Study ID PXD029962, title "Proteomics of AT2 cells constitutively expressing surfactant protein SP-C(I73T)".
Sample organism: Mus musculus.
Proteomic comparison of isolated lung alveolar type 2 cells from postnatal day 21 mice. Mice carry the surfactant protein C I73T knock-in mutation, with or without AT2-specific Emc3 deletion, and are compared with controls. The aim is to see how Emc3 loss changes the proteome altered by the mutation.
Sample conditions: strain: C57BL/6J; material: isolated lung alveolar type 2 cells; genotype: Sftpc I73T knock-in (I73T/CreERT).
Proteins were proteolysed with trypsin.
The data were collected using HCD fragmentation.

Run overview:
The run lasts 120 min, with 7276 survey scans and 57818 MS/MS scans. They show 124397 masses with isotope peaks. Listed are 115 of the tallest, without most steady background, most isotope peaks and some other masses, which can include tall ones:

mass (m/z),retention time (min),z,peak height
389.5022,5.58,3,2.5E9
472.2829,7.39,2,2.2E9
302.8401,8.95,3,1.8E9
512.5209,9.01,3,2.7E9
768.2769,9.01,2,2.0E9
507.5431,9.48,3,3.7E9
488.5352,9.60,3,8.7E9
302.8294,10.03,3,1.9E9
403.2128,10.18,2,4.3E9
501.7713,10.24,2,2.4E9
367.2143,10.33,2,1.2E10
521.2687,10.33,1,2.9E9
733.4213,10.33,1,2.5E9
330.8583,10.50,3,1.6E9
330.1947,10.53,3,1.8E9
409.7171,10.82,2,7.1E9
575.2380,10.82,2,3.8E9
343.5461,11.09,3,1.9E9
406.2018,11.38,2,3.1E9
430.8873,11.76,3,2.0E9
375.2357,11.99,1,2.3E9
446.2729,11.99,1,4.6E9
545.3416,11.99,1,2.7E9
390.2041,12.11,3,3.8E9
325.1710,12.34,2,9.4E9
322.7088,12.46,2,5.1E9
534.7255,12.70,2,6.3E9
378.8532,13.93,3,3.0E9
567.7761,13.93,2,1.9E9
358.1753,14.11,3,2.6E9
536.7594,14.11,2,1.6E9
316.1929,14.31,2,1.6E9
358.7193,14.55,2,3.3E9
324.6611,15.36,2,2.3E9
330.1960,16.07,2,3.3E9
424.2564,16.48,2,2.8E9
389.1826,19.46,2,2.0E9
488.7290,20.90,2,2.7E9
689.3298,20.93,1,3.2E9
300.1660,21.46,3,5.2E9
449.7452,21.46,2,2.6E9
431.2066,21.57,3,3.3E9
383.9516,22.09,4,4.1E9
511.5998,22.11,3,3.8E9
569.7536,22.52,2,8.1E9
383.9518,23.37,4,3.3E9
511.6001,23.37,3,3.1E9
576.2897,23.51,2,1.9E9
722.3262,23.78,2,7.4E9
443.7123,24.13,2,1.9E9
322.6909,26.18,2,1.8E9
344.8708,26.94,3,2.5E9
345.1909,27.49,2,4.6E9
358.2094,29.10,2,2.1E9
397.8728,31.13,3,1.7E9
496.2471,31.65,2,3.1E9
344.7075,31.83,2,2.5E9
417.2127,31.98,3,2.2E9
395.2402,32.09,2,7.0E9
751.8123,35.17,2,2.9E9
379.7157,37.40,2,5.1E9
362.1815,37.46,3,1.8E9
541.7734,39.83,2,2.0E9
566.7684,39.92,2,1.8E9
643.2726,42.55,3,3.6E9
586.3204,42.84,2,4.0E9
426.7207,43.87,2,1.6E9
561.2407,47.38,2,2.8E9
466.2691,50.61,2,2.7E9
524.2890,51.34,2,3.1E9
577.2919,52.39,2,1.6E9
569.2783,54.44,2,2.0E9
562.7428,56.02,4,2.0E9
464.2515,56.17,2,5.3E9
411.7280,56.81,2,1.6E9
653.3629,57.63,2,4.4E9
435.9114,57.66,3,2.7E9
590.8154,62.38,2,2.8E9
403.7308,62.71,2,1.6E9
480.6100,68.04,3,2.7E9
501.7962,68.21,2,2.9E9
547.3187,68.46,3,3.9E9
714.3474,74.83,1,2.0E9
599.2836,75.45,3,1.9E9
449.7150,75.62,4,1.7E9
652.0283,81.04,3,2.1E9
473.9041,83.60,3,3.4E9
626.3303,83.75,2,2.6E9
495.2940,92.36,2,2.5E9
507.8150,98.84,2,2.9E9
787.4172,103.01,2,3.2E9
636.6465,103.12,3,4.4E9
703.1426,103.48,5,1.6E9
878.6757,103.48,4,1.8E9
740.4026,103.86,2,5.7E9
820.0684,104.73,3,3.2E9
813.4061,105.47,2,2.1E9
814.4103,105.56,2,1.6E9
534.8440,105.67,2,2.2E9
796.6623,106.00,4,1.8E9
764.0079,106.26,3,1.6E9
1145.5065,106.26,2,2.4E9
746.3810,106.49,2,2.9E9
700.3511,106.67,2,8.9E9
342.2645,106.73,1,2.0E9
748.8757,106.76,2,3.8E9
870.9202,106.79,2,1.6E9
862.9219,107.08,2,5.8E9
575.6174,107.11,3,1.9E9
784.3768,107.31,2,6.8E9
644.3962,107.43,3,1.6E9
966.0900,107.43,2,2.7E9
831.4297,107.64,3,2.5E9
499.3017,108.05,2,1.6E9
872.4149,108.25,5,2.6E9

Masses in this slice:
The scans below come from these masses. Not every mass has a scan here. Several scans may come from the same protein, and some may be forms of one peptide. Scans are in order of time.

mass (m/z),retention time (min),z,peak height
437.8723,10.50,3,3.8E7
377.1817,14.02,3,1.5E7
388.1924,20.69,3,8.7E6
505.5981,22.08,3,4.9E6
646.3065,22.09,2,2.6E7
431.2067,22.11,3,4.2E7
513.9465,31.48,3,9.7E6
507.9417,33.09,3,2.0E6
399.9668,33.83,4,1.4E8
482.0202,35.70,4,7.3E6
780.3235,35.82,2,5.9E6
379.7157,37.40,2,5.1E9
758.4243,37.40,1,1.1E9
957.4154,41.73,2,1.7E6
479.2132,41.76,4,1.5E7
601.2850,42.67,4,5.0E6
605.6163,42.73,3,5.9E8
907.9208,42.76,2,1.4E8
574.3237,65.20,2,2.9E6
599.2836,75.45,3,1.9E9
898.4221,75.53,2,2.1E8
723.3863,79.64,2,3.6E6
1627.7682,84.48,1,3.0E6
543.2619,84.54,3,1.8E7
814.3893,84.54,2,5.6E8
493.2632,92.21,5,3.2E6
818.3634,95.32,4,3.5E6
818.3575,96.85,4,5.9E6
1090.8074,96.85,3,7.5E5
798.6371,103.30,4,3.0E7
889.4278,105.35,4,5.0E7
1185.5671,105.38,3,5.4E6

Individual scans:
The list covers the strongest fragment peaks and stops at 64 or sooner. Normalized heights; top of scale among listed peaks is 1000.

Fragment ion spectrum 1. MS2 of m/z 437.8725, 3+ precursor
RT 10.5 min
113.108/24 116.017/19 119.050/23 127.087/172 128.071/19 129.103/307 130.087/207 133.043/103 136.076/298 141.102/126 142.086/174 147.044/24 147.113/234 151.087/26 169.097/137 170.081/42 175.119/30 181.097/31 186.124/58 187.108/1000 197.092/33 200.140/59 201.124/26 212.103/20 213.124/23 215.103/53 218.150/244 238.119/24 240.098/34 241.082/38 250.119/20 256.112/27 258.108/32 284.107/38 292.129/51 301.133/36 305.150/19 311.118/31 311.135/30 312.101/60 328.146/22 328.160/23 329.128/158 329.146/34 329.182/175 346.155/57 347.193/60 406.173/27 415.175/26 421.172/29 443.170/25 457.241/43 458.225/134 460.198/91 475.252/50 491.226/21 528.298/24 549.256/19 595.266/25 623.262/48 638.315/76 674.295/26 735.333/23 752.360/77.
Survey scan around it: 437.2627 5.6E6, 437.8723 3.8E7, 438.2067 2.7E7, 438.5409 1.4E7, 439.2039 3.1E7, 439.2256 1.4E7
Peptide candidates:
* DVC[+57.0215]K[+57.0215]NYQEAK [0.90]
Identified fragments: 147.113 -> y1 | 218.150 -> y2 | 347.193 -> y3 | 475.252 -> y4 | 638.315 -> y5 | 752.360 -> y6 | 549.256 -> y8 2+ | 215.103 -> b2 | 674.295 -> b5 | 129.103 -> y1-H2O | 130.087 -> y1-NH3 | 200.140 -> y2-H2O | 201.124 -> y2-NH3 | 329.182 -> y3-H2O | 457.241 -> y4-H2O | 458.225 -> y4-NH3 | 735.333 -> y6-NH3 | 197.092 -> b2-H2O | 187.108 -> a2 | 240.098 -> int. QE-H2O | 258.108 -> int. QE | 292.129 -> int. YQ | 311.135 -> int. QEA-H2O | 329.146 -> int. QEA | 346.155 -> int. C[+57.0215]K[+57.0215] | 406.173 -> int. NYQ | 421.172 -> int. YQE | 460.198 -> int. C[+57.0215]K[+57.0215]N | 623.262 -> int. C[+57.0215]K[+57.0215]NY | 133.043 -> imm(C(cam)) | 136.076 -> imm(Y)

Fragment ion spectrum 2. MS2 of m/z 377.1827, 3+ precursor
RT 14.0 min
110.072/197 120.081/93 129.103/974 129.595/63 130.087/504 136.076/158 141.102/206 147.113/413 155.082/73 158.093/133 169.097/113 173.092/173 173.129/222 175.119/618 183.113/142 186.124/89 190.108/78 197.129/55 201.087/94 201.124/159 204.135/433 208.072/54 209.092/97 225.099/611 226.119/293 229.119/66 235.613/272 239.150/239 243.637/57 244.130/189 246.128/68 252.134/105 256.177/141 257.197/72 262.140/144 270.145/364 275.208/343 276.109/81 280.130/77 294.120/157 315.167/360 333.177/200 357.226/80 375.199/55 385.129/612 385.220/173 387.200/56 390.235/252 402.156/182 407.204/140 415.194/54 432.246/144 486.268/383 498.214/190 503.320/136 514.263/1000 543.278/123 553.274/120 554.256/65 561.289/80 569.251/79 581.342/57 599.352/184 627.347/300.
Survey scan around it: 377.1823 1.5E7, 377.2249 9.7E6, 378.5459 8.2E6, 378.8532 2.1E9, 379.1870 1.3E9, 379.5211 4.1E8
Peptide candidates:
* SHC[+57.0215]IAEVE[+57.0215]K [0.75]
Identified fragments: 147.113 -> y1 | 333.177 -> y2 | 432.246 -> y3 | 561.289 -> y4 | 225.099 -> b2 | 385.129 -> b3 | 498.214 -> b4 | 569.251 -> b5 | 129.103 -> y1-H2O | 130.087 -> y1-NH3 | 315.167 -> y2-H2O | 543.278 -> y4-H2O | 110.072 -> imm(H)

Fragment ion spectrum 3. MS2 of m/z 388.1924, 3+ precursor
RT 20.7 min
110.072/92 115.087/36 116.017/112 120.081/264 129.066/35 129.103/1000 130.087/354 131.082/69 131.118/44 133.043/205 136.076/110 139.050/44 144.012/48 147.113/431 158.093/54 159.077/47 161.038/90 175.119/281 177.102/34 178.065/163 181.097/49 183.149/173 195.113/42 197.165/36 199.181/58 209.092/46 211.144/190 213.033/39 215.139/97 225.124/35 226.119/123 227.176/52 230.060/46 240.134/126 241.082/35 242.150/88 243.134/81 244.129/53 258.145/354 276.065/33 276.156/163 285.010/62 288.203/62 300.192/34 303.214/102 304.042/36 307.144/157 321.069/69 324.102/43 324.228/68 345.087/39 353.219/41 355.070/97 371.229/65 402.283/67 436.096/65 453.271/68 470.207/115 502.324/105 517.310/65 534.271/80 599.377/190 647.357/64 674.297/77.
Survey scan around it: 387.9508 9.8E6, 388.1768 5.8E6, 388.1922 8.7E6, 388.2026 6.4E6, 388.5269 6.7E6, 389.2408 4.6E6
Peptide candidates:
* C[+57.0215]C[+57.0215]DKPLLEK [0.99]
Identified fragments: 147.113 -> y1 | 276.156 -> y2 | 502.324 -> y4 | 599.377 -> y5 | 300.192 -> y5 2+ | 321.069 -> b2 | 436.096 -> b3 | 129.103 -> y1-H2O | 130.087 -> y1-NH3 | 258.145 -> y2-H2O | 371.229 -> y3-H2O | 133.043 -> a1 | 324.228 -> int. PLL | 453.271 -> int. PLLE

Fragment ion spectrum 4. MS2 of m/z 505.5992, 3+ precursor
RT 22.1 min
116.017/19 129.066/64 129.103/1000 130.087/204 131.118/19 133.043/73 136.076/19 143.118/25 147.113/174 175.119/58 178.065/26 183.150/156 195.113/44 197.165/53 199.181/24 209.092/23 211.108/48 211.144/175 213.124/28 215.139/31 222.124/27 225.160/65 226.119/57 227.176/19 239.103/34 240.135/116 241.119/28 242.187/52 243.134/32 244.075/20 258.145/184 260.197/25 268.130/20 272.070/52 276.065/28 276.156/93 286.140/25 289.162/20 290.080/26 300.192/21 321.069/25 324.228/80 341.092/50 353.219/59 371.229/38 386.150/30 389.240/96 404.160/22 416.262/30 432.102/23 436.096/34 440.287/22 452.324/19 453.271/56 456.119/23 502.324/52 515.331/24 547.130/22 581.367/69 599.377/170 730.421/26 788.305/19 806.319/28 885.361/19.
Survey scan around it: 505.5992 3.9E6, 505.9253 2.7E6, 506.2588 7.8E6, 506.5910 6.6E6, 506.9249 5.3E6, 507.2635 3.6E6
Peptide candidates: unidentified

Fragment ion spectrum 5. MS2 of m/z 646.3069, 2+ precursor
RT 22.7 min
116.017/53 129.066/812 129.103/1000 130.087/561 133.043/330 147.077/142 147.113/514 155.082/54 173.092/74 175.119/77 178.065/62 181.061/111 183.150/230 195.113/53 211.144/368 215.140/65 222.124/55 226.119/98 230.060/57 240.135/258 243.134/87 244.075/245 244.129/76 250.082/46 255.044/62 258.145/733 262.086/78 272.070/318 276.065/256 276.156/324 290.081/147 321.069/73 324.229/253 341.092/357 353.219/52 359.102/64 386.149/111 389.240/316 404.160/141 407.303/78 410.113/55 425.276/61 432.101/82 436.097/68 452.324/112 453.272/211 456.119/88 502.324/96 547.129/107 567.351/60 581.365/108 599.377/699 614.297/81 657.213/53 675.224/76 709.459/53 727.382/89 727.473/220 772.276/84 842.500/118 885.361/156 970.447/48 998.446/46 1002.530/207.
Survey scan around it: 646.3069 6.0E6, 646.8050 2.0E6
Compared with scan 3, the neutral mass is about 129.04 Da heavier. The peaks in common include that scan's y1, y2, y4 and y5.
Peptide candidates:
* EC[+57.0215]C[+57.0215]DKPLLEK [0.99]
Identified fragments: 147.113 -> y1 | 276.156 -> y2 | 389.240 -> y3 | 502.324 -> y4 | 599.377 -> y5 | 727.473 -> y6 | 842.500 -> y7 | 1002.530 -> y8 | 290.081 -> b2 | 129.103 -> y1-H2O | 130.087 -> y1-NH3 | 258.145 -> y2-H2O | 581.365 -> y5-H2O | 709.459 -> y6-H2O | 272.070 -> b2-H2O | 432.101 -> b3-H2O | 547.129 -> b4-H2O | 675.224 -> b5-H2O | 772.276 -> b6-H2O | 885.361 -> b7-H2O | 998.446 -> b8-H2O | 262.086 -> a2 | 183.150 -> int. PL-CO | 211.144 -> int. PL | 215.140 -> int. LE-CO | 243.134 -> int. LE | 244.129 -> int. DK | 276.065 -> int. C[+57.0215]D | 321.069 -> int. C[+57.0215]C[+57.0215] | 324.229 -> int. PLL | 404.160 -> int. C[+57.0215]DK | 436.097 -> int. C[+57.0215]C[+57.0215]D | 452.324 -> int. KPLL | 453.272 -> int. PLLE | 133.043 -> imm(C(cam))

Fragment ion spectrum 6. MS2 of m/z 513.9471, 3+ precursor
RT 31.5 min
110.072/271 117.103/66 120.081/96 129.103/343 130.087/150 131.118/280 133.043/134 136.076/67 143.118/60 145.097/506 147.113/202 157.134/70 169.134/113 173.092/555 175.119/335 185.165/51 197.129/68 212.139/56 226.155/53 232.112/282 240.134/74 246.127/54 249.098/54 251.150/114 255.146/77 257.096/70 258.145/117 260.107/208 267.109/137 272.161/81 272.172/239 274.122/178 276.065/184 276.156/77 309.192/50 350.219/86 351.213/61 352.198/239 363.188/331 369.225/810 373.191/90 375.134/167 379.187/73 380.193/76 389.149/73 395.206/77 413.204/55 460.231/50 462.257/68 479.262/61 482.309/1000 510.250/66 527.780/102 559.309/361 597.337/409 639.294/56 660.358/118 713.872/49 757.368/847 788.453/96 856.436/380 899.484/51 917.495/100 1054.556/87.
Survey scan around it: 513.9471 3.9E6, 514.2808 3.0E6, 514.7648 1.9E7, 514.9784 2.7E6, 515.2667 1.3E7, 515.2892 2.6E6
Peptide candidates:
* LC[+57.0215]VLHEKTPVSEK [0.99]
Identified fragments: 147.113 -> y1 | 276.156 -> y2 | 363.188 -> y3 | 462.257 -> y4 | 559.309 -> y5 | 660.358 -> y6 | 788.453 -> y7 | 917.495 -> y8 | 1054.556 -> y9 | 527.780 -> y9 2+ | 713.872 -> y12 2+ | 274.122 -> b2 | 373.191 -> b3 | 129.103 -> y1-H2O | 130.087 -> y1-NH3 | 258.145 -> y2-H2O | 173.092 -> y3-H2O 2+ | 899.484 -> y8-H2O | 246.127 -> a2 | 350.219 -> int. VLH | 380.193 -> int. LHE | 395.206 -> int. HEK | 413.204 -> int. PVSE | 479.262 -> int. VLHE | 510.250 -> int. C[+57.0215]VLH | 110.072 -> imm(H) | 133.043 -> imm(C(cam))
Further peaks fit a co-eluting peptide: TAVC[+57.0215]DIPPR, charge 2, m/z 514.76; its peaks: 175.119 -> y1 | 272.161 -> b3 | 272.172 -> y2 | 369.225 -> y3 | 482.309 -> y4 | 597.337 -> y5 | 757.368 -> y6 | 856.436 -> y7

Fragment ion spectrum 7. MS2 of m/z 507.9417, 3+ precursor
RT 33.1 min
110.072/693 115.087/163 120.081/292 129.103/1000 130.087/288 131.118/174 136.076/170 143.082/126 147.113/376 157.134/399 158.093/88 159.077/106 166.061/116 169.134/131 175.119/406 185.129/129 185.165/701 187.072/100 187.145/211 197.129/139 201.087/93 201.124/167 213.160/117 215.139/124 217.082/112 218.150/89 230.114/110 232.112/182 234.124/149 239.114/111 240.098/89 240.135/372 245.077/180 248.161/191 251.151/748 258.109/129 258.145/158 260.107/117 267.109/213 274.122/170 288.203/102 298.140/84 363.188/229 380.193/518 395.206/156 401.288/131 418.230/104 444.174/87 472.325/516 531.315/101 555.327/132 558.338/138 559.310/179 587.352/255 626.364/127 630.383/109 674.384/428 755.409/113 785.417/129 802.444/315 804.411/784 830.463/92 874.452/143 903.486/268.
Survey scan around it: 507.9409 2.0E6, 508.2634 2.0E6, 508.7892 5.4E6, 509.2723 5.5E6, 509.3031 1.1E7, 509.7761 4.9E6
Peptide candidates: unknown

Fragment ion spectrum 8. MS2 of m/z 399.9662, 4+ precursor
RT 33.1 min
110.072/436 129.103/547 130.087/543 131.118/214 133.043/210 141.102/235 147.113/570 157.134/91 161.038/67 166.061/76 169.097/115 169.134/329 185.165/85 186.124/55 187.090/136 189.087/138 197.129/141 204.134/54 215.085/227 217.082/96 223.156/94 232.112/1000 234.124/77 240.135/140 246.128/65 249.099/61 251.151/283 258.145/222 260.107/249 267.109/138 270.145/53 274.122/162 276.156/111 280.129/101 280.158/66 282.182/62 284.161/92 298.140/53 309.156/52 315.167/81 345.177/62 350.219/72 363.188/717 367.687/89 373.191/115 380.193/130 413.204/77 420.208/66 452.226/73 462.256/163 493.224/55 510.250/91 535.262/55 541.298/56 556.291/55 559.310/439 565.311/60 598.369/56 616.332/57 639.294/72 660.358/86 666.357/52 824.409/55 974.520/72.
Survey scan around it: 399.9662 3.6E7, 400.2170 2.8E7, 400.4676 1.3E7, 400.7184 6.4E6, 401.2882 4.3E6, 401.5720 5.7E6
Compared with scan 6, the neutral mass is about 57.02 Da heavier. Recurring here: that scan's b2, b3, y1, y2, y3, y4, y5 and y6. Shifted by that mass, divided by the ion's charge: that scan's y8 to 974.520, y9 2+ to 556.291.
Peptide candidates:
* LC[+57.0215]VLHEK[+57.0215]TPVSEK [0.55]
* LC[+57.0215]VLHE[+57.0215]KTPVSEK [0.10]
* LC[+57.0215]VLH[+57.0215]EKTPVSEK [0.10]
These differ only in where the modification sits.
Identified fragments, taking the likeliest candidate: 147.113 -> y1 | 276.156 -> y2 | 363.188 -> y3 | 462.256 -> y4 | 559.310 -> y5 | 280.158 -> y5 2+ | 660.358 -> y6 | 974.520 -> y8 | 556.291 -> y9 2+ | 274.122 -> b2 | 373.191 -> b3 | 129.103 -> y1-H2O | 130.087 -> y1-NH3 | 258.145 -> y2-H2O | 345.177 -> y3-H2O | 541.298 -> y5-H2O | 367.687 -> b6-H2O 2+ | 246.128 -> a2 | 284.161 -> int. PVS | 350.219 -> int. VLH | 380.193 -> int. LHE | 413.204 -> int. PVSE | 452.226 -> int. HEK[+57.0215] | 510.250 -> int. C[+57.0215]VLH | 565.311 -> int. LHEK[+57.0215] | 110.072 -> imm(H) | 133.043 -> imm(C(cam))

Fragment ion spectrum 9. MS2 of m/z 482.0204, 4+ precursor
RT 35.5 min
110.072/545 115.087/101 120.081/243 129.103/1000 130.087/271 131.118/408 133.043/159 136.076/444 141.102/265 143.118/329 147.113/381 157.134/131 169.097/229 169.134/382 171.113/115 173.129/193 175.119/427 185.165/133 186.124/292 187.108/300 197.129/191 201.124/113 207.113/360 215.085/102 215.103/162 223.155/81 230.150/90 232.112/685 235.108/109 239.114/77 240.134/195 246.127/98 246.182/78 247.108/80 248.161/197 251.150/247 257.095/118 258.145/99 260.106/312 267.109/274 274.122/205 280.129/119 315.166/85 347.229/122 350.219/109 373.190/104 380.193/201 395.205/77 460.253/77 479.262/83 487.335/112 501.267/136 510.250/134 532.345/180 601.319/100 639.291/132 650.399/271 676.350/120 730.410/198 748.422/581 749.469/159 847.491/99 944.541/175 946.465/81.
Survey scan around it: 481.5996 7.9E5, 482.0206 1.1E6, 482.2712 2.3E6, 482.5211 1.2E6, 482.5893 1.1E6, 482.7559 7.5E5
Relative to scan 6, this peptide measures about 385.23 Da heavier. The peaks in common include scan 6's b2, b3 and y1. Shifted by that mass: scan 6's y3 to 748.422 (y6 here), y4 to 847.491 (y7 here), y5 to 944.541 (y8 here).
Peptide candidates:
* LC[+57.0215]VLHEKTPVSEK[+57.0215]VTK [0.75]
Identified fragments: 147.113 -> y1 | 248.161 -> y2 | 347.229 -> y3 | 532.345 -> y4 | 748.422 -> y6 | 847.491 -> y7 | 944.541 -> y8 | 274.122 -> b2 | 373.190 -> b3 | 129.103 -> y1-H2O | 130.087 -> y1-NH3 | 230.150 -> y2-H2O | 730.410 -> y6-H2O | 246.127 -> a2 | 350.219 -> int. VLH | 380.193 -> int. LHE | 395.205 -> int. HEK | 479.262 -> int. VLHE | 501.267 -> int. VSEK[+57.0215] | 510.250 -> int. C[+57.0215]VLH | 110.072 -> imm(H) | 133.043 -> imm(C(cam))

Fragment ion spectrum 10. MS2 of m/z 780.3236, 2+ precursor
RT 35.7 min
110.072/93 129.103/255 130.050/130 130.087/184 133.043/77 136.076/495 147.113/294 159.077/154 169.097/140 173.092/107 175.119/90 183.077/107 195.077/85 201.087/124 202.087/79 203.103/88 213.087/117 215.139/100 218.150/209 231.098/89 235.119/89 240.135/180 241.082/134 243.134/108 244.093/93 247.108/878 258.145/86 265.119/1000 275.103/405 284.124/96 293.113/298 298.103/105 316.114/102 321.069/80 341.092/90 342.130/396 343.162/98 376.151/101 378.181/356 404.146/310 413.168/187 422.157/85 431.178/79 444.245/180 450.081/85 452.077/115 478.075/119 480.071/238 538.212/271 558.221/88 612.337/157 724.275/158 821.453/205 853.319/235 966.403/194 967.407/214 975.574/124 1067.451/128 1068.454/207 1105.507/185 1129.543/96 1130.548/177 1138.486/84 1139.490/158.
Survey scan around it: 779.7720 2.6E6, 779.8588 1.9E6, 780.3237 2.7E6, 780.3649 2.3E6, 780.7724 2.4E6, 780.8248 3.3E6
Peptide candidates:
* EYEATLEE[+57.0215]C[+57.0215]C[+57.0215]AK [0.75]
Identified fragments: 147.113 -> y1 | 218.150 -> y2 | 378.181 -> y3 | 538.212 -> y4 | 724.275 -> y5 | 853.319 -> y6 | 966.403 -> y7 | 1067.451 -> y8 | 1138.486 -> y9 | 293.113 -> b2 | 422.157 -> b3 | 129.103 -> y1-H2O | 130.087 -> y1-NH3 | 275.103 -> b2-H2O | 404.146 -> b3-H2O | 265.119 -> a2 | 133.043 -> imm(C(cam)) | 136.076 -> imm(Y) | 967.407 -> y7 iso1

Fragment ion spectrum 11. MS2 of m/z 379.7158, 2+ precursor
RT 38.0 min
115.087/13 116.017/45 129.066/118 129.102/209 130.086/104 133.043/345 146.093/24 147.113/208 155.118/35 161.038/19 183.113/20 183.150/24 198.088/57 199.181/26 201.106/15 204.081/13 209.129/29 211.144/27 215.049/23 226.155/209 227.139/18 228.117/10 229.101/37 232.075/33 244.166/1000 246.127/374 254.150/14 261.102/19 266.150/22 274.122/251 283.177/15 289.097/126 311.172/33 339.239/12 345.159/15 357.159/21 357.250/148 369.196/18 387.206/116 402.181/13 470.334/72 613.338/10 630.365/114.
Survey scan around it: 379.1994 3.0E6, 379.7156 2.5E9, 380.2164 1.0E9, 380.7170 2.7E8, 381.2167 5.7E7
Peptide candidates:
* GAC[+57.0215]LLPK [0.99]
Identified fragments: 147.113 -> y1 | 244.166 -> y2 | 357.250 -> y3 | 470.334 -> y4 | 630.365 -> y5 | 129.066 -> b2 | 289.097 -> b3 | 402.181 -> b4 | 129.102 -> y1-H2O | 130.086 -> y1-NH3 | 226.155 -> y2-H2O | 227.139 -> y2-NH3 | 339.239 -> y3-H2O | 613.338 -> y5-NH3 | 261.102 -> a3 | 183.150 -> int. LP-CO | 204.081 -> int. AC[+57.0215]-CO | 211.144 -> int. LP | 232.075 -> int. AC[+57.0215] | 246.127 -> int. C[+57.0215]L-CO | 274.122 -> int. C[+57.0215]L | 345.159 -> int. AC[+57.0215]L | 387.206 -> int. C[+57.0215]LL | 133.043 -> imm(C(cam))

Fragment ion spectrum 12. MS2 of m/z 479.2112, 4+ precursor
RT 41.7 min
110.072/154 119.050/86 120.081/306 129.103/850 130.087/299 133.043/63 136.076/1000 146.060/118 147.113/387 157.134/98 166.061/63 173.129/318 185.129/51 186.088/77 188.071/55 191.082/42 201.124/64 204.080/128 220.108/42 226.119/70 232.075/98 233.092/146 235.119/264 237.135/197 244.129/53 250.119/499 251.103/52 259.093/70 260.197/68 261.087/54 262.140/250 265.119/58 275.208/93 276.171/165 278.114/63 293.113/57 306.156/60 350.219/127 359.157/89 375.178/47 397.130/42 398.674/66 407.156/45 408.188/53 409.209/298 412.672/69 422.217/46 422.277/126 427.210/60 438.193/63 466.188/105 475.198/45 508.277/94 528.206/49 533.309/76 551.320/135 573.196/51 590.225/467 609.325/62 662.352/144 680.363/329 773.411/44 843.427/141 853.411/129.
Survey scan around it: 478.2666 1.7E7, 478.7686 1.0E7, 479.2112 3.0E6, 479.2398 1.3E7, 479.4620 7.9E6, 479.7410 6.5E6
Peptide candidates:
* C[+57.0215]AKDDPHAC[+57.0215]YSTVFDK [0.99]
Identified fragments: 147.113 -> y1 | 262.140 -> y2 | 409.209 -> y3 | 508.277 -> y4 | 609.325 -> y5 | 232.075 -> b2 | 475.198 -> b4 | 590.225 -> b5 | 412.672 -> b7 2+ | 528.206 -> b9 2+ | 129.103 -> y1-H2O | 130.087 -> y1-NH3 | 244.129 -> y2-H2O | 573.196 -> b5-NH3 | 133.043 -> a1 | 204.080 -> a2 | 173.129 -> int. TV-CO | 201.124 -> int. TV | 233.092 -> int. YS-H2O | 235.119 -> int. PH | 251.103 -> int. YS | 306.156 -> int. PHA | 359.157 -> int. KDD | 466.188 -> int. PHAC[+57.0215] | 110.072 -> imm(H) | 120.081 -> imm(F) | 136.076 -> imm(Y)

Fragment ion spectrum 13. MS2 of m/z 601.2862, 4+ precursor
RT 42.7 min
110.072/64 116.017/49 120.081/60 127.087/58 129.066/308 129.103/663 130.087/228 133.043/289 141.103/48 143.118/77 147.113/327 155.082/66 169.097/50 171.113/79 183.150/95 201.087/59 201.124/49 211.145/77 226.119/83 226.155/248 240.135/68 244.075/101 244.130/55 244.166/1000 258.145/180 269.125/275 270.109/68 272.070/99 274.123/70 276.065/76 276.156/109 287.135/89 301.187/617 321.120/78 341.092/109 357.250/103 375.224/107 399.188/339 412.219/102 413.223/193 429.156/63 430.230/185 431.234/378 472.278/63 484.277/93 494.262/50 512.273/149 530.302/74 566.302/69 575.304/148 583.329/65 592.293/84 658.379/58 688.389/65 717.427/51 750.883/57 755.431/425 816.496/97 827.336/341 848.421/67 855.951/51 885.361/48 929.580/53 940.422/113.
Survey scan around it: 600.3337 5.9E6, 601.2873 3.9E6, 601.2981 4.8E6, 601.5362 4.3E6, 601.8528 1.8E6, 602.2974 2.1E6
Peptide candidates:
* EC[+57.0215]C[+57.0215]DKPLLEK[+57.0215]SHC[+57.0215]IAEVEK [0.15]
* EC[+57.0215]C[+57.0215]DKPLLEKSH[+57.0215]C[+57.0215]IAEVEK [0.15]
These differ only in where the modification sits.
Identified fragments, taking the likeliest candidate: 147.113 -> y1 | 276.156 -> y2 | 375.224 -> y3 | 575.304 -> y5 | 688.389 -> y6 | 848.421 -> y7 | 129.103 -> y1-H2O | 130.087 -> y1-NH3 | 258.145 -> y2-H2O | 272.070 -> b2-H2O | 885.361 -> b7-H2O | 110.072 -> imm(H) | 133.043 -> imm(C(cam))

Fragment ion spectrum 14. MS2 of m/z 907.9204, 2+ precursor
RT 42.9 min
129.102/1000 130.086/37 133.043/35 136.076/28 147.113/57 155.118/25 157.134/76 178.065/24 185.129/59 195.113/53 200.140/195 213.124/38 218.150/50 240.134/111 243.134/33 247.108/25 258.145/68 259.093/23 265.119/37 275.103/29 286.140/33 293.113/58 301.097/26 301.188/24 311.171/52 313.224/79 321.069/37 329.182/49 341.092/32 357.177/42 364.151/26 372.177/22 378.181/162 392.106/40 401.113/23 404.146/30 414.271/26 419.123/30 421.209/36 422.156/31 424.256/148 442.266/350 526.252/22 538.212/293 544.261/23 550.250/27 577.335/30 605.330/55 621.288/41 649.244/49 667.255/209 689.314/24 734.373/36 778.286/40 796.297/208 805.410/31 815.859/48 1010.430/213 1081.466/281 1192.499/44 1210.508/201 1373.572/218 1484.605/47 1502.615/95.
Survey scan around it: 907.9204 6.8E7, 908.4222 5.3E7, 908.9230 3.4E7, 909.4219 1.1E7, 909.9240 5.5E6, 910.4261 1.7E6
Peptide candidates:
* LAKEYEATLEEC[+57.0215]C[+57.0215]AK [0.99]
Identified fragments: 147.113 -> y1 | 218.150 -> y2 | 378.181 -> y3 | 538.212 -> y4 | 667.255 -> y5 | 796.297 -> y6 | 1010.430 -> y8 | 1081.466 -> y9 | 1210.508 -> y10 | 1373.572 -> y11 | 1502.615 -> y12 | 815.859 -> y13 2+ | 185.129 -> b2 | 313.224 -> b3 | 442.266 -> b4 | 605.330 -> b5 | 734.373 -> b6 | 805.410 -> b7 | 129.102 -> y1-H2O | 130.086 -> y1-NH3 | 200.140 -> y2-H2O | 649.244 -> y5-H2O | 778.286 -> y6-H2O | 1192.499 -> y10-H2O | 1484.605 -> y12-H2O | 424.256 -> b4-H2O | 157.134 -> a2 | 414.271 -> a4 | 577.335 -> a5 | 240.134 -> int. KE-H2O | 243.134 -> int. LE | 258.145 -> int. KE | 259.093 -> int. EE | 265.119 -> int. EY-CO | 275.103 -> int. EY-H2O | 293.113 -> int. EY | 311.171 -> int. AKE-H2O | 321.069 -> int. C[+57.0215]C[+57.0215] | 329.182 -> int. AKE | 364.151 -> int. YEA | 372.177 -> int. LEE | 392.106 -> int. C[+57.0215]C[+57.0215]A | 401.113 -> int. EEC[+57.0215]-H2O | 404.146 -> int. EYE-H2O | 419.123 -> int. EEC[+57.0215] | 421.209 -> int. KEY | 422.156 -> int. EYE | 550.250 -> int. KEYE | 133.043 -> imm(C(cam)) | 136.076 -> imm(Y)

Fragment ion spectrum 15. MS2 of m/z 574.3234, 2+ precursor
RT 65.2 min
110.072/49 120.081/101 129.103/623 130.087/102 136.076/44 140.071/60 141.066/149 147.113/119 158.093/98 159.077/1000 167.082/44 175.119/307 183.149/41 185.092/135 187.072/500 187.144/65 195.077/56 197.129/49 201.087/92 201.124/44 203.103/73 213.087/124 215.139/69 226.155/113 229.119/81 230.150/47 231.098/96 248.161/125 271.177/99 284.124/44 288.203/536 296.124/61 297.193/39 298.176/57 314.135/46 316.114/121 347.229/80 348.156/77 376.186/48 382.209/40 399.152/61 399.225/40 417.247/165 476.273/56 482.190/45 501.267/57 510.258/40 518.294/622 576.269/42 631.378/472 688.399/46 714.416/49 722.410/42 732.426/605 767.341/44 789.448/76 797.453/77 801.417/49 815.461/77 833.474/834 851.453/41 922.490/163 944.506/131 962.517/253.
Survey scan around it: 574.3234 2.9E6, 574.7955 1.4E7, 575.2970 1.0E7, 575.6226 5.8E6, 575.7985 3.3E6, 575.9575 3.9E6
Peptide candidates:
* PKAEFVEVTK [0.90]
Identified fragments: 147.113 -> y1 | 248.161 -> y2 | 347.229 -> y3 | 476.273 -> y4 | 722.410 -> y6 | 851.453 -> y7 | 922.490 -> y8 | 226.155 -> b2 | 297.193 -> b3 | 801.417 -> b7 | 501.267 -> b9 2+ | 129.103 -> y1-H2O | 130.087 -> y1-NH3 | 230.150 -> y2-H2O | 120.081 -> imm(F)

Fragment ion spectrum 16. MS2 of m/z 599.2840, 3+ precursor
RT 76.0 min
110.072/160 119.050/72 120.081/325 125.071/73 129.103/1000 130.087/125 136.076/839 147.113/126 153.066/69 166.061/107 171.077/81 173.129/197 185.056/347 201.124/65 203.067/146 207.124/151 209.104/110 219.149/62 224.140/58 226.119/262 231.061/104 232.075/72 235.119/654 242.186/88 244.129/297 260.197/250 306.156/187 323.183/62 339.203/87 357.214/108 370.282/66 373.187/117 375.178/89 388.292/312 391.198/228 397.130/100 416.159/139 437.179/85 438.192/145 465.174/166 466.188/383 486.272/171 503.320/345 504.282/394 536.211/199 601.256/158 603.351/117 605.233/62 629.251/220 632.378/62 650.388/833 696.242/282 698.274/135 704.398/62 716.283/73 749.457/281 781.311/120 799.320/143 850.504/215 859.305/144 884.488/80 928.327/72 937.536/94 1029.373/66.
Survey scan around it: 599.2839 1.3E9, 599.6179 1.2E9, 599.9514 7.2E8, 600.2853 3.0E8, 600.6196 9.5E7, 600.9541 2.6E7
Peptide candidates:
* DDPHAC[+57.0215]YSTVFDKLK [0.99]
Identified fragments: 147.113 -> y1 | 260.197 -> y2 | 388.292 -> y3 | 503.320 -> y4 | 650.388 -> y5 | 749.457 -> y6 | 850.504 -> y7 | 937.536 -> y8 | 231.061 -> b2 | 465.174 -> b4 | 536.211 -> b5 | 696.242 -> b6 | 859.305 -> b7 | 129.103 -> y1-H2O | 130.087 -> y1-NH3 | 242.186 -> y2-H2O | 370.282 -> y3-H2O | 632.378 -> y5-H2O | 928.327 -> b8-H2O | 1029.373 -> b9-H2O | 203.067 -> a2 | 437.179 -> a4 | 173.129 -> int. TV-CO | 201.124 -> int. TV | 207.124 -> int. PH-CO | 209.104 -> int. HA | 232.075 -> int. AC[+57.0215] | 235.119 -> int. PH | 244.129 -> int. DK | 306.156 -> int. PHA | 357.214 -> int. DKL | 391.198 -> int. FDK | 466.188 -> int. PHAC[+57.0215] | 504.282 -> int. FDKL | 629.251 -> int. PHAC[+57.0215]Y | 716.283 -> int. PHAC[+57.0215]YS | 110.072 -> imm(H) | 120.081 -> imm(F) | 136.076 -> imm(Y)

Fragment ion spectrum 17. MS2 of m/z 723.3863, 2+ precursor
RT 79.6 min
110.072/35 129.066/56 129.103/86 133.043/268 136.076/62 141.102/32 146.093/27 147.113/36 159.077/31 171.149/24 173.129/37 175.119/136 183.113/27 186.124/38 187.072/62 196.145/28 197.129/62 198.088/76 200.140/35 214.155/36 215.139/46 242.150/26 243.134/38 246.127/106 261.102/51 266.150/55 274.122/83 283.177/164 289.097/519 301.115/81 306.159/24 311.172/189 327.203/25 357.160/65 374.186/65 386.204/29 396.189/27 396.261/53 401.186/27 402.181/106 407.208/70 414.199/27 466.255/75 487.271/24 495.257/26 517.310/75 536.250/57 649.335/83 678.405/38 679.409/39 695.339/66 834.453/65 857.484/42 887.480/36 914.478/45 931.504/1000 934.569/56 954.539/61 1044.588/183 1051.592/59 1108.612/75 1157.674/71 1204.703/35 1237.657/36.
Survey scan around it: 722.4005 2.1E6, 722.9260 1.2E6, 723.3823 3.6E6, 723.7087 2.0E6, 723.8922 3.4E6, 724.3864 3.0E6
Compared with scan 11, this peptide measures about 687.34 Da heavier. The peaks in common include scan 11's b2, b3 and b4. Moved by the same mass: that scan's y1 to 834.453 (y6 here), y2 to 931.504 (y7 here), y3 to 1044.588 (y8 here), y4 to 1157.674 (y9 here).
Peptide candidates:
* GAC[+57.0215]LLPK[+57.0215]IETMR [0.90]
Identified fragments: 175.119 -> y1 | 306.159 -> y2 | 407.208 -> y3 | 536.250 -> y4 | 649.335 -> y5 | 834.453 -> y6 | 931.504 -> y7 | 466.255 -> y7 2+ | 1044.588 -> y8 | 1157.674 -> y9 | 129.066 -> b2 | 289.097 -> b3 | 402.181 -> b4 | 914.478 -> y7-NH3 | 261.102 -> a3 | 374.186 -> a4 | 215.139 -> int. IE-CO | 243.134 -> int. IE | 246.127 -> int. C[+57.0215]L-CO | 274.122 -> int. C[+57.0215]L | 283.177 -> int. PK[+57.0215] | 396.261 -> int. LPK[+57.0215] | 133.043 -> imm(C(cam))

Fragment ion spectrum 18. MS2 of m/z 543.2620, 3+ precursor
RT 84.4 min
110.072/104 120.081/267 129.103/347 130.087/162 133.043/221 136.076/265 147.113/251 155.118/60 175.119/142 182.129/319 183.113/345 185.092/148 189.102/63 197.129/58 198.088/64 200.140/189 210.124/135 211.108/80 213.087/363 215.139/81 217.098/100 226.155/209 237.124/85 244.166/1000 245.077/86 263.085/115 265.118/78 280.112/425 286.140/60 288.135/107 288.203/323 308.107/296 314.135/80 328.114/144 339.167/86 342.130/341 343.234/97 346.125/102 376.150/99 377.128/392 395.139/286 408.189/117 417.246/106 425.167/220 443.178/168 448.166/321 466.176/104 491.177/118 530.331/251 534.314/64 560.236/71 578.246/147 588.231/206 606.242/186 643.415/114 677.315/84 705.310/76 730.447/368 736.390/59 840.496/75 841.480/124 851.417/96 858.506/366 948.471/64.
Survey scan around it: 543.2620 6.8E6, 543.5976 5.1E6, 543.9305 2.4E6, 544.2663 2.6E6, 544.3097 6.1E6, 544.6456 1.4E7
Peptide candidates:
* C[+57.0215]FSALTPDETYVPK [0.99]
Identified fragments: 147.113 -> y1 | 244.166 -> y2 | 343.234 -> y3 | 736.390 -> y6 | 851.417 -> y7 | 948.471 -> y8 | 308.107 -> b2 | 395.139 -> b3 | 466.176 -> b4 | 129.103 -> y1-H2O | 130.087 -> y1-NH3 | 226.155 -> y2-H2O | 377.128 -> b3-H2O | 448.166 -> b4-H2O | 133.043 -> a1 | 280.112 -> a2 | 314.135 -> int. TPD | 328.114 -> int. DET-H2O | 342.130 -> int. PDE | 346.125 -> int. DET | 443.178 -> int. TPDE | 606.242 -> int. PDETY | 705.310 -> int. PDETYV | 120.081 -> imm(F) | 136.076 -> imm(Y)

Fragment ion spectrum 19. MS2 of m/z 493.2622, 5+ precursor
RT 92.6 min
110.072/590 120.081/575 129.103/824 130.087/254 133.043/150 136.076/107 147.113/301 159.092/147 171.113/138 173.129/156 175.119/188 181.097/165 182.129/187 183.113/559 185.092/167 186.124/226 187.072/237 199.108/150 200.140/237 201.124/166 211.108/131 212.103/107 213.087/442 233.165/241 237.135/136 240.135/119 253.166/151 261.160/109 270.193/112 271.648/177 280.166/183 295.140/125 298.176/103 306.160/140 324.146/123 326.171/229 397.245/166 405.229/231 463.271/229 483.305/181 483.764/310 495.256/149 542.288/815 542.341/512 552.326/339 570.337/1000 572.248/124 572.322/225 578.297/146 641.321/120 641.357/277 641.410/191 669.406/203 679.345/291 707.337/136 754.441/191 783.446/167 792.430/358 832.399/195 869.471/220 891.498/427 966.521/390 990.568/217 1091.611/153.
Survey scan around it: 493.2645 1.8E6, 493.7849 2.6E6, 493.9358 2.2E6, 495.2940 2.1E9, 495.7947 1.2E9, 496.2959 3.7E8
Peptide candidates:
* LFTFHADIC[+57.0215]TLPDTEKQIK[+57.0215]K [0.20]
* LFTFHADIC[+57.0215]TLPDTEK[+57.0215]QIKK [0.15]
These differ only in where the modification sits.
Identified fragments, taking the likeliest candidate: 147.113 -> y1 | 572.322 -> y9 2+ | 261.160 -> b2 | 832.399 -> b7 | 129.103 -> y1-H2O | 130.087 -> y1-NH3 | 233.165 -> a2 | 110.072 -> imm(H) | 120.081 -> imm(F) | 133.043 -> imm(C(cam))

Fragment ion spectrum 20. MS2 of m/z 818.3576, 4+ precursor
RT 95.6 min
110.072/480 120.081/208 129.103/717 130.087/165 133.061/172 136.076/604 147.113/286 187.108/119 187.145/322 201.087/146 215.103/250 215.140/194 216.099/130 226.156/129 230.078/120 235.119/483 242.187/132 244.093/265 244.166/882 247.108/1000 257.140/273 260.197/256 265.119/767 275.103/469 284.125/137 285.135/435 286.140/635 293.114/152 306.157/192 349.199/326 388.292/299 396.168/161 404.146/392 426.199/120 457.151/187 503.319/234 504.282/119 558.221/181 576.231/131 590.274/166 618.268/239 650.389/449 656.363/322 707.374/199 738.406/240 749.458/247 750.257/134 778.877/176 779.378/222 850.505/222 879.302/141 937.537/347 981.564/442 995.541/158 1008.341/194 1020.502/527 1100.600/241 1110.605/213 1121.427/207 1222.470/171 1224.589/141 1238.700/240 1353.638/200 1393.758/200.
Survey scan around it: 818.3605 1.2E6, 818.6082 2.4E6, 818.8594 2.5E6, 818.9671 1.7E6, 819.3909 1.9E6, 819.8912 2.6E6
Peptide candidates:
* EYEATLEEC[+57.0215]C[+57.0215]AKDDPHAC[+47.9847]YSTVFDKLK [0.35]
Identified fragments: 147.113 -> y1 | 260.197 -> y2 | 388.292 -> y3 | 503.319 -> y4 | 650.389 -> y5 | 749.458 -> y6 | 850.505 -> y7 | 937.537 -> y8 | 1100.600 -> y9 | 778.877 -> y13 2+ | 293.114 -> b2 | 129.103 -> y1-H2O | 130.087 -> y1-NH3 | 242.187 -> y2-H2O | 275.103 -> b2-H2O | 404.146 -> b3-H2O | 576.231 -> b5-H2O | 265.119 -> a2 | 306.157 -> int. PHA | 457.151 -> int. PHAC[+47.9847] | 504.282 -> int. FDKL | 110.072 -> imm(H) | 120.081 -> imm(F) | 136.076 -> imm(Y) | 779.378 -> y13 2+ iso1

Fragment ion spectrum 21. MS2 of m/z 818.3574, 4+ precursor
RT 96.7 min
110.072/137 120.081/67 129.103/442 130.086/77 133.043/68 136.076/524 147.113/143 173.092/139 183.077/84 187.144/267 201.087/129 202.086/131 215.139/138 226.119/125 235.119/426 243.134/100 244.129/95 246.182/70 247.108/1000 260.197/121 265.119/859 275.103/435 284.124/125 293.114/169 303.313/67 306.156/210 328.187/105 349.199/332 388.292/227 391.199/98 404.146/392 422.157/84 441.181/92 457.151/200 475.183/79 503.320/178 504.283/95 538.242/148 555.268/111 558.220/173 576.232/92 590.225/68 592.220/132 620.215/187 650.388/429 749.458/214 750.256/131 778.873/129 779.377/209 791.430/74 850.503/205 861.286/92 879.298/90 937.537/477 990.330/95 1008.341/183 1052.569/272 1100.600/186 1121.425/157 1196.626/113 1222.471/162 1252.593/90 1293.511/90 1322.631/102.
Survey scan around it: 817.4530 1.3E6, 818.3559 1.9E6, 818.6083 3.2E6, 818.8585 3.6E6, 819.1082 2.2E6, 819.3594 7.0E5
Compared with scan 16, this peptide measures about 1474.57 Da heavier. The peaks in common include scan 16's y1, y2, y3, y4, y5, y6, y7 and y8.
Peptide candidates:
* EYEATLEEC[+57.0215]C[+57.0215]AKDDPHAC[+47.9847]YSTVFDKLK [0.85]
Identified fragments: 147.113 -> y1 | 260.197 -> y2 | 388.292 -> y3 | 503.320 -> y4 | 650.388 -> y5 | 749.458 -> y6 | 850.503 -> y7 | 937.537 -> y8 | 1100.600 -> y9 | 1322.631 -> y11 | 778.873 -> y13 2+ | 293.114 -> b2 | 422.157 -> b3 | 129.103 -> y1-H2O | 130.086 -> y1-NH3 | 275.103 -> b2-H2O | 404.146 -> b3-H2O | 475.183 -> b4-H2O | 576.232 -> b5-H2O | 265.119 -> a2 | 173.092 -> int. AT | 183.077 -> int. EA-H2O | 187.144 -> int. TL-CO | 201.087 -> int. EA | 215.139 -> int. TL | 235.119 -> int. PH | 243.134 -> int. LE | 244.129 -> int. KD | 306.156 -> int. PHA | 391.199 -> int. FDK | 457.151 -> int. PHAC[+47.9847] | 504.283 -> int. FDKL | 620.215 -> int. PHAC[+47.9847]Y | 110.072 -> imm(H) | 120.081 -> imm(F) | 133.043 -> imm(C(cam)) | 136.076 -> imm(Y) | 779.377 -> y13 2+ iso1

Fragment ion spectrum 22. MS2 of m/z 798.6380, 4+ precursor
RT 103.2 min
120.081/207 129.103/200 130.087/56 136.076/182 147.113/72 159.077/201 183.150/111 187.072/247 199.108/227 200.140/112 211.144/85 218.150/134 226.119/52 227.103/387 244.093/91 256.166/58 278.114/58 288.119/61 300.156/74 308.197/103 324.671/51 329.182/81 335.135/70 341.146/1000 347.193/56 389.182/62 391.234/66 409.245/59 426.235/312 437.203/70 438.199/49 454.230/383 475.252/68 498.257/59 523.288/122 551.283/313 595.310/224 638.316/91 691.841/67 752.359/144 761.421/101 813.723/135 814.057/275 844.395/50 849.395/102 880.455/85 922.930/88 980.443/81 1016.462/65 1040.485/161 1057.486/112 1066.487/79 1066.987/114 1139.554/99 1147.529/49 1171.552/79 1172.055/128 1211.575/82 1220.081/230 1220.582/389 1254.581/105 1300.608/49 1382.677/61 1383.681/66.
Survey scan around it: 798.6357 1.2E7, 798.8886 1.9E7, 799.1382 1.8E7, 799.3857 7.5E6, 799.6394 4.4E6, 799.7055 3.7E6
Relative to scan 1, this peptide measures about 1879.93 Da heavier. The peaks in common include that scan's y1, y2, y3, y4, y5 and y6.
Peptide candidates:
* DAIPENLPPLTADFAEDKDVC[+57.0215]KNYQEAK [0.99]
Identified fragments: 147.113 -> y1 | 218.150 -> y2 | 347.193 -> y3 | 475.252 -> y4 | 638.316 -> y5 | 752.359 -> y6 | 880.455 -> y7 | 1040.485 -> y8 | 1139.554 -> y9 | 1254.581 -> y10 | 1382.677 -> y11 | 691.841 -> y11 2+ | 849.395 -> y14 2+ | 922.930 -> y15 2+ | 980.443 -> y16 2+ | 1066.487 -> y18 2+ | 1171.552 -> y20 2+ | 1220.081 -> y21 2+ | 813.723 -> y21 3+ | 187.072 -> b2 | 300.156 -> b3 | 1220.582 -> b22 2+ | 814.057 -> b22 3+ | 129.103 -> y1-H2O | 130.087 -> y1-NH3 | 200.140 -> y2-H2O | 329.182 -> y3-H2O | 1057.486 -> y18-H2O 2+ | 1147.529 -> b21-H2O 2+ | 1211.575 -> b22-H2O 2+ | 159.077 -> a2 | 183.150 -> int. IP-CO | 199.108 -> int. PE-CO | 211.144 -> int. IP | 227.103 -> int. PE | 244.093 -> int. EN | 278.114 -> int. NY | 288.119 -> int. TAD | 308.197 -> int. LPP | 341.146 -> int. PEN | 409.245 -> int. PPLT | 454.230 -> int. IPEN | 498.257 -> int. PLTAD | 551.283 -> int. PENLP | 595.310 -> int. PPLTAD | 120.081 -> imm(F) | 136.076 -> imm(Y) | 1066.987 -> y18 2+ iso1 | 1172.055 -> y20 2+ iso1 | 1383.681 -> y11 iso1

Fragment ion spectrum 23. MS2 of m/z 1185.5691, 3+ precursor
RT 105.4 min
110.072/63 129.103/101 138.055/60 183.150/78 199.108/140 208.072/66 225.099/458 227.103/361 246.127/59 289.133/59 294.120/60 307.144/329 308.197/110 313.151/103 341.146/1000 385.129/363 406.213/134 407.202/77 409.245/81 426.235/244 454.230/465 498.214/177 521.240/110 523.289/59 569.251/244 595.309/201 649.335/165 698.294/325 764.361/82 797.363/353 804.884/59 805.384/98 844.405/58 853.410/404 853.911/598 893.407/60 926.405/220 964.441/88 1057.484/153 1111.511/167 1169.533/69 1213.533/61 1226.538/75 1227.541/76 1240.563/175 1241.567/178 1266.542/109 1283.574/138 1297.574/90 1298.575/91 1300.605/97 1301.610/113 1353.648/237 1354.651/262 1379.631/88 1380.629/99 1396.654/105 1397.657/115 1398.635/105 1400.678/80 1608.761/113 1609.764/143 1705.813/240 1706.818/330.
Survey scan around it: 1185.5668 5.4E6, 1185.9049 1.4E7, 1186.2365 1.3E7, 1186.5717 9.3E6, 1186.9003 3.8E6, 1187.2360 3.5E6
Peptide candidates:
* SHC[+57.0215]IAEVEK[+43.0058]DAIPENLPPLTADFAEDKDVC[+57.0215]K [0.85]
Identified fragments: 307.144 -> y2 | 406.213 -> y3 | 521.240 -> y4 | 649.335 -> y5 | 764.361 -> y6 | 893.407 -> y7 | 964.441 -> y8 | 1111.511 -> y9 | 1226.538 -> y10 | 1297.574 -> y11 | 1398.635 -> y12 | 1608.761 -> y14 | 804.884 -> y14 2+ | 1705.813 -> y15 | 853.410 -> y15 2+ | 225.099 -> b2 | 385.129 -> b3 | 498.214 -> b4 | 569.251 -> b5 | 698.294 -> b6 | 797.363 -> b7 | 926.405 -> b8 | 1283.574 -> b11 | 1396.654 -> b12 | 129.103 -> y1-H2O | 289.133 -> y2-H2O | 844.405 -> y15-H2O 2+ | 1266.542 -> b11-NH3 | 1379.631 -> b12-NH3 | 199.108 -> int. PE-CO | 227.103 -> int. PE | 308.197 -> int. LPP | 341.146 -> int. PEN | 409.245 -> int. PPLT | 454.230 -> int. IPEN | 595.309 -> int. PPLTAD | 110.072 -> imm(H) | 805.384 -> y14 2+ iso1 | 853.911 -> y15 2+ iso1 | 1227.541 -> y10 iso1 | 1298.575 -> y11 iso1 | 1380.629 -> b12-NH3 iso1 | 1397.657 -> b12 iso1 | 1609.764 -> y14 iso1 | 1706.818 -> y15 iso1

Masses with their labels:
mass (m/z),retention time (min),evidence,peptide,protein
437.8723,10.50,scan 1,DVC[+57.0215]K[+57.0215]NYQEAK,"ALB of Bos taurus, a contaminant"
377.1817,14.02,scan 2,SHC[+57.0215]IAEVE[+57.0215]K (uncertain),"ALB of Bos taurus, a contaminant, if the peptide is right"
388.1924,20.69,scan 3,C[+57.0215]C[+57.0215]DKPLLEK,"ALB of Bos taurus, a contaminant"
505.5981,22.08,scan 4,unlabelled,-
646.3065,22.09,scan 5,EC[+57.0215]C[+57.0215]DKPLLEK,"ALB of Bos taurus, a contaminant"
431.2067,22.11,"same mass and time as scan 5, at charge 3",EC[+57.0215]C[+57.0215]DKPLLEK,"ALB of Bos taurus, a contaminant"
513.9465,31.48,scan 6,LC[+57.0215]VLHEKTPVSEK,"ALB of Bos taurus, a contaminant"
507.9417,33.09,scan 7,unlabelled,-
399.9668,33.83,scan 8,LC[+57.0215]VLHEK[+57.0215]TPVSEK (uncertain),"ALB of Bos taurus, a contaminant, if the peptide is right"
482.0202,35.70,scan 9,LC[+57.0215]VLHEKTPVSEK[+57.0215]VTK (uncertain),"ALB of Bos taurus, a contaminant, if the peptide is right"
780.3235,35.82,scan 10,EYEATLEE[+57.0215]C[+57.0215]C[+57.0215]AK (uncertain),"ALB of Bos taurus, a contaminant, if the peptide is right"
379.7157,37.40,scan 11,GAC[+57.0215]LLPK,"ALB of Bos taurus, a contaminant"
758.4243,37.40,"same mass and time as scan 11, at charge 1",GAC[+57.0215]LLPK,"ALB of Bos taurus, a contaminant"
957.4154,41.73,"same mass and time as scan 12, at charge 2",C[+57.0215]AKDDPHAC[+57.0215]YSTVFDK,"ALB of Bos taurus, a contaminant"
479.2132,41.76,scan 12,C[+57.0215]AKDDPHAC[+57.0215]YSTVFDK,"ALB of Bos taurus, a contaminant"
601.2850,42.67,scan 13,EC[+57.0215]C[+57.0215]DKPLLEK[+57.0215]SHC[+57.0215]IAEVEK (only a guess),"ALB of Bos taurus, a contaminant, if the peptide is right"
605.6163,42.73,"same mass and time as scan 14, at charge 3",LAKEYEATLEEC[+57.0215]C[+57.0215]AK,"ALB of Bos taurus, a contaminant"
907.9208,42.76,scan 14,LAKEYEATLEEC[+57.0215]C[+57.0215]AK,"ALB of Bos taurus, a contaminant"
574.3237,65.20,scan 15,PKAEFVEVTK,"ALB of Bos taurus, a contaminant"
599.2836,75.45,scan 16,DDPHAC[+57.0215]YSTVFDKLK,"ALB of Bos taurus, a contaminant"
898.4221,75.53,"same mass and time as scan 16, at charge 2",DDPHAC[+57.0215]YSTVFDKLK,"ALB of Bos taurus, a contaminant"
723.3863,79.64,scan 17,GAC[+57.0215]LLPK[+57.0215]IETMR,"ALB of Bos taurus, a contaminant"
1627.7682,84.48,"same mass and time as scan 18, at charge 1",C[+57.0215]FSALTPDETYVPK,"ALB of Bos taurus, a contaminant"
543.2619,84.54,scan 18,C[+57.0215]FSALTPDETYVPK,"ALB of Bos taurus, a contaminant"
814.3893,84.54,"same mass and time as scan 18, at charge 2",C[+57.0215]FSALTPDETYVPK,"ALB of Bos taurus, a contaminant"
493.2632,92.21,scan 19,LFTFHADIC[+57.0215]TLPDTEKQIK[+57.0215]K (only a guess),"ALB of Bos taurus, a contaminant, if the peptide is right"
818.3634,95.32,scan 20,EYEATLEEC[+57.0215]C[+57.0215]AKDDPHAC[+47.9847]YSTVFDKLK (only a guess),"ALB of Bos taurus, a contaminant, if the peptide is right"
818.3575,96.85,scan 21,EYEATLEEC[+57.0215]C[+57.0215]AKDDPHAC[+47.9847]YSTVFDKLK,"ALB of Bos taurus, a contaminant"
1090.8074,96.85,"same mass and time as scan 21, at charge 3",EYEATLEEC[+57.0215]C[+57.0215]AKDDPHAC[+47.9847]YSTVFDKLK,"ALB of Bos taurus, a contaminant"
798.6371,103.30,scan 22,DAIPENLPPLTADFAEDKDVC[+57.0215]KNYQEAK,"ALB of Bos taurus, a contaminant"
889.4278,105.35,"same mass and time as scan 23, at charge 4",SHC[+57.0215]IAEVEK[+43.0058]DAIPENLPPLTADFAEDKDVC[+57.0215]K,"ALB of Bos taurus, a contaminant"
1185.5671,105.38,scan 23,SHC[+57.0215]IAEVEK[+43.0058]DAIPENLPPLTADFAEDKDVC[+57.0215]K,"ALB of Bos taurus, a contaminant"

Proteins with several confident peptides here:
- Scans 1, 3, 5, 6, 11, 12, 14, 15, 16, 17, 18, 21, 22 and 23: 14 peptides of Albumin (ALB, P02769, Bos taurus), a common contaminant. These scans cover residues 198-209, 247-256, 300-346, 372-401, 483-495 and 510-523 of its 607 residues. Scans 2, 8, 9, 10, 13, 19 and 20 may belong here too.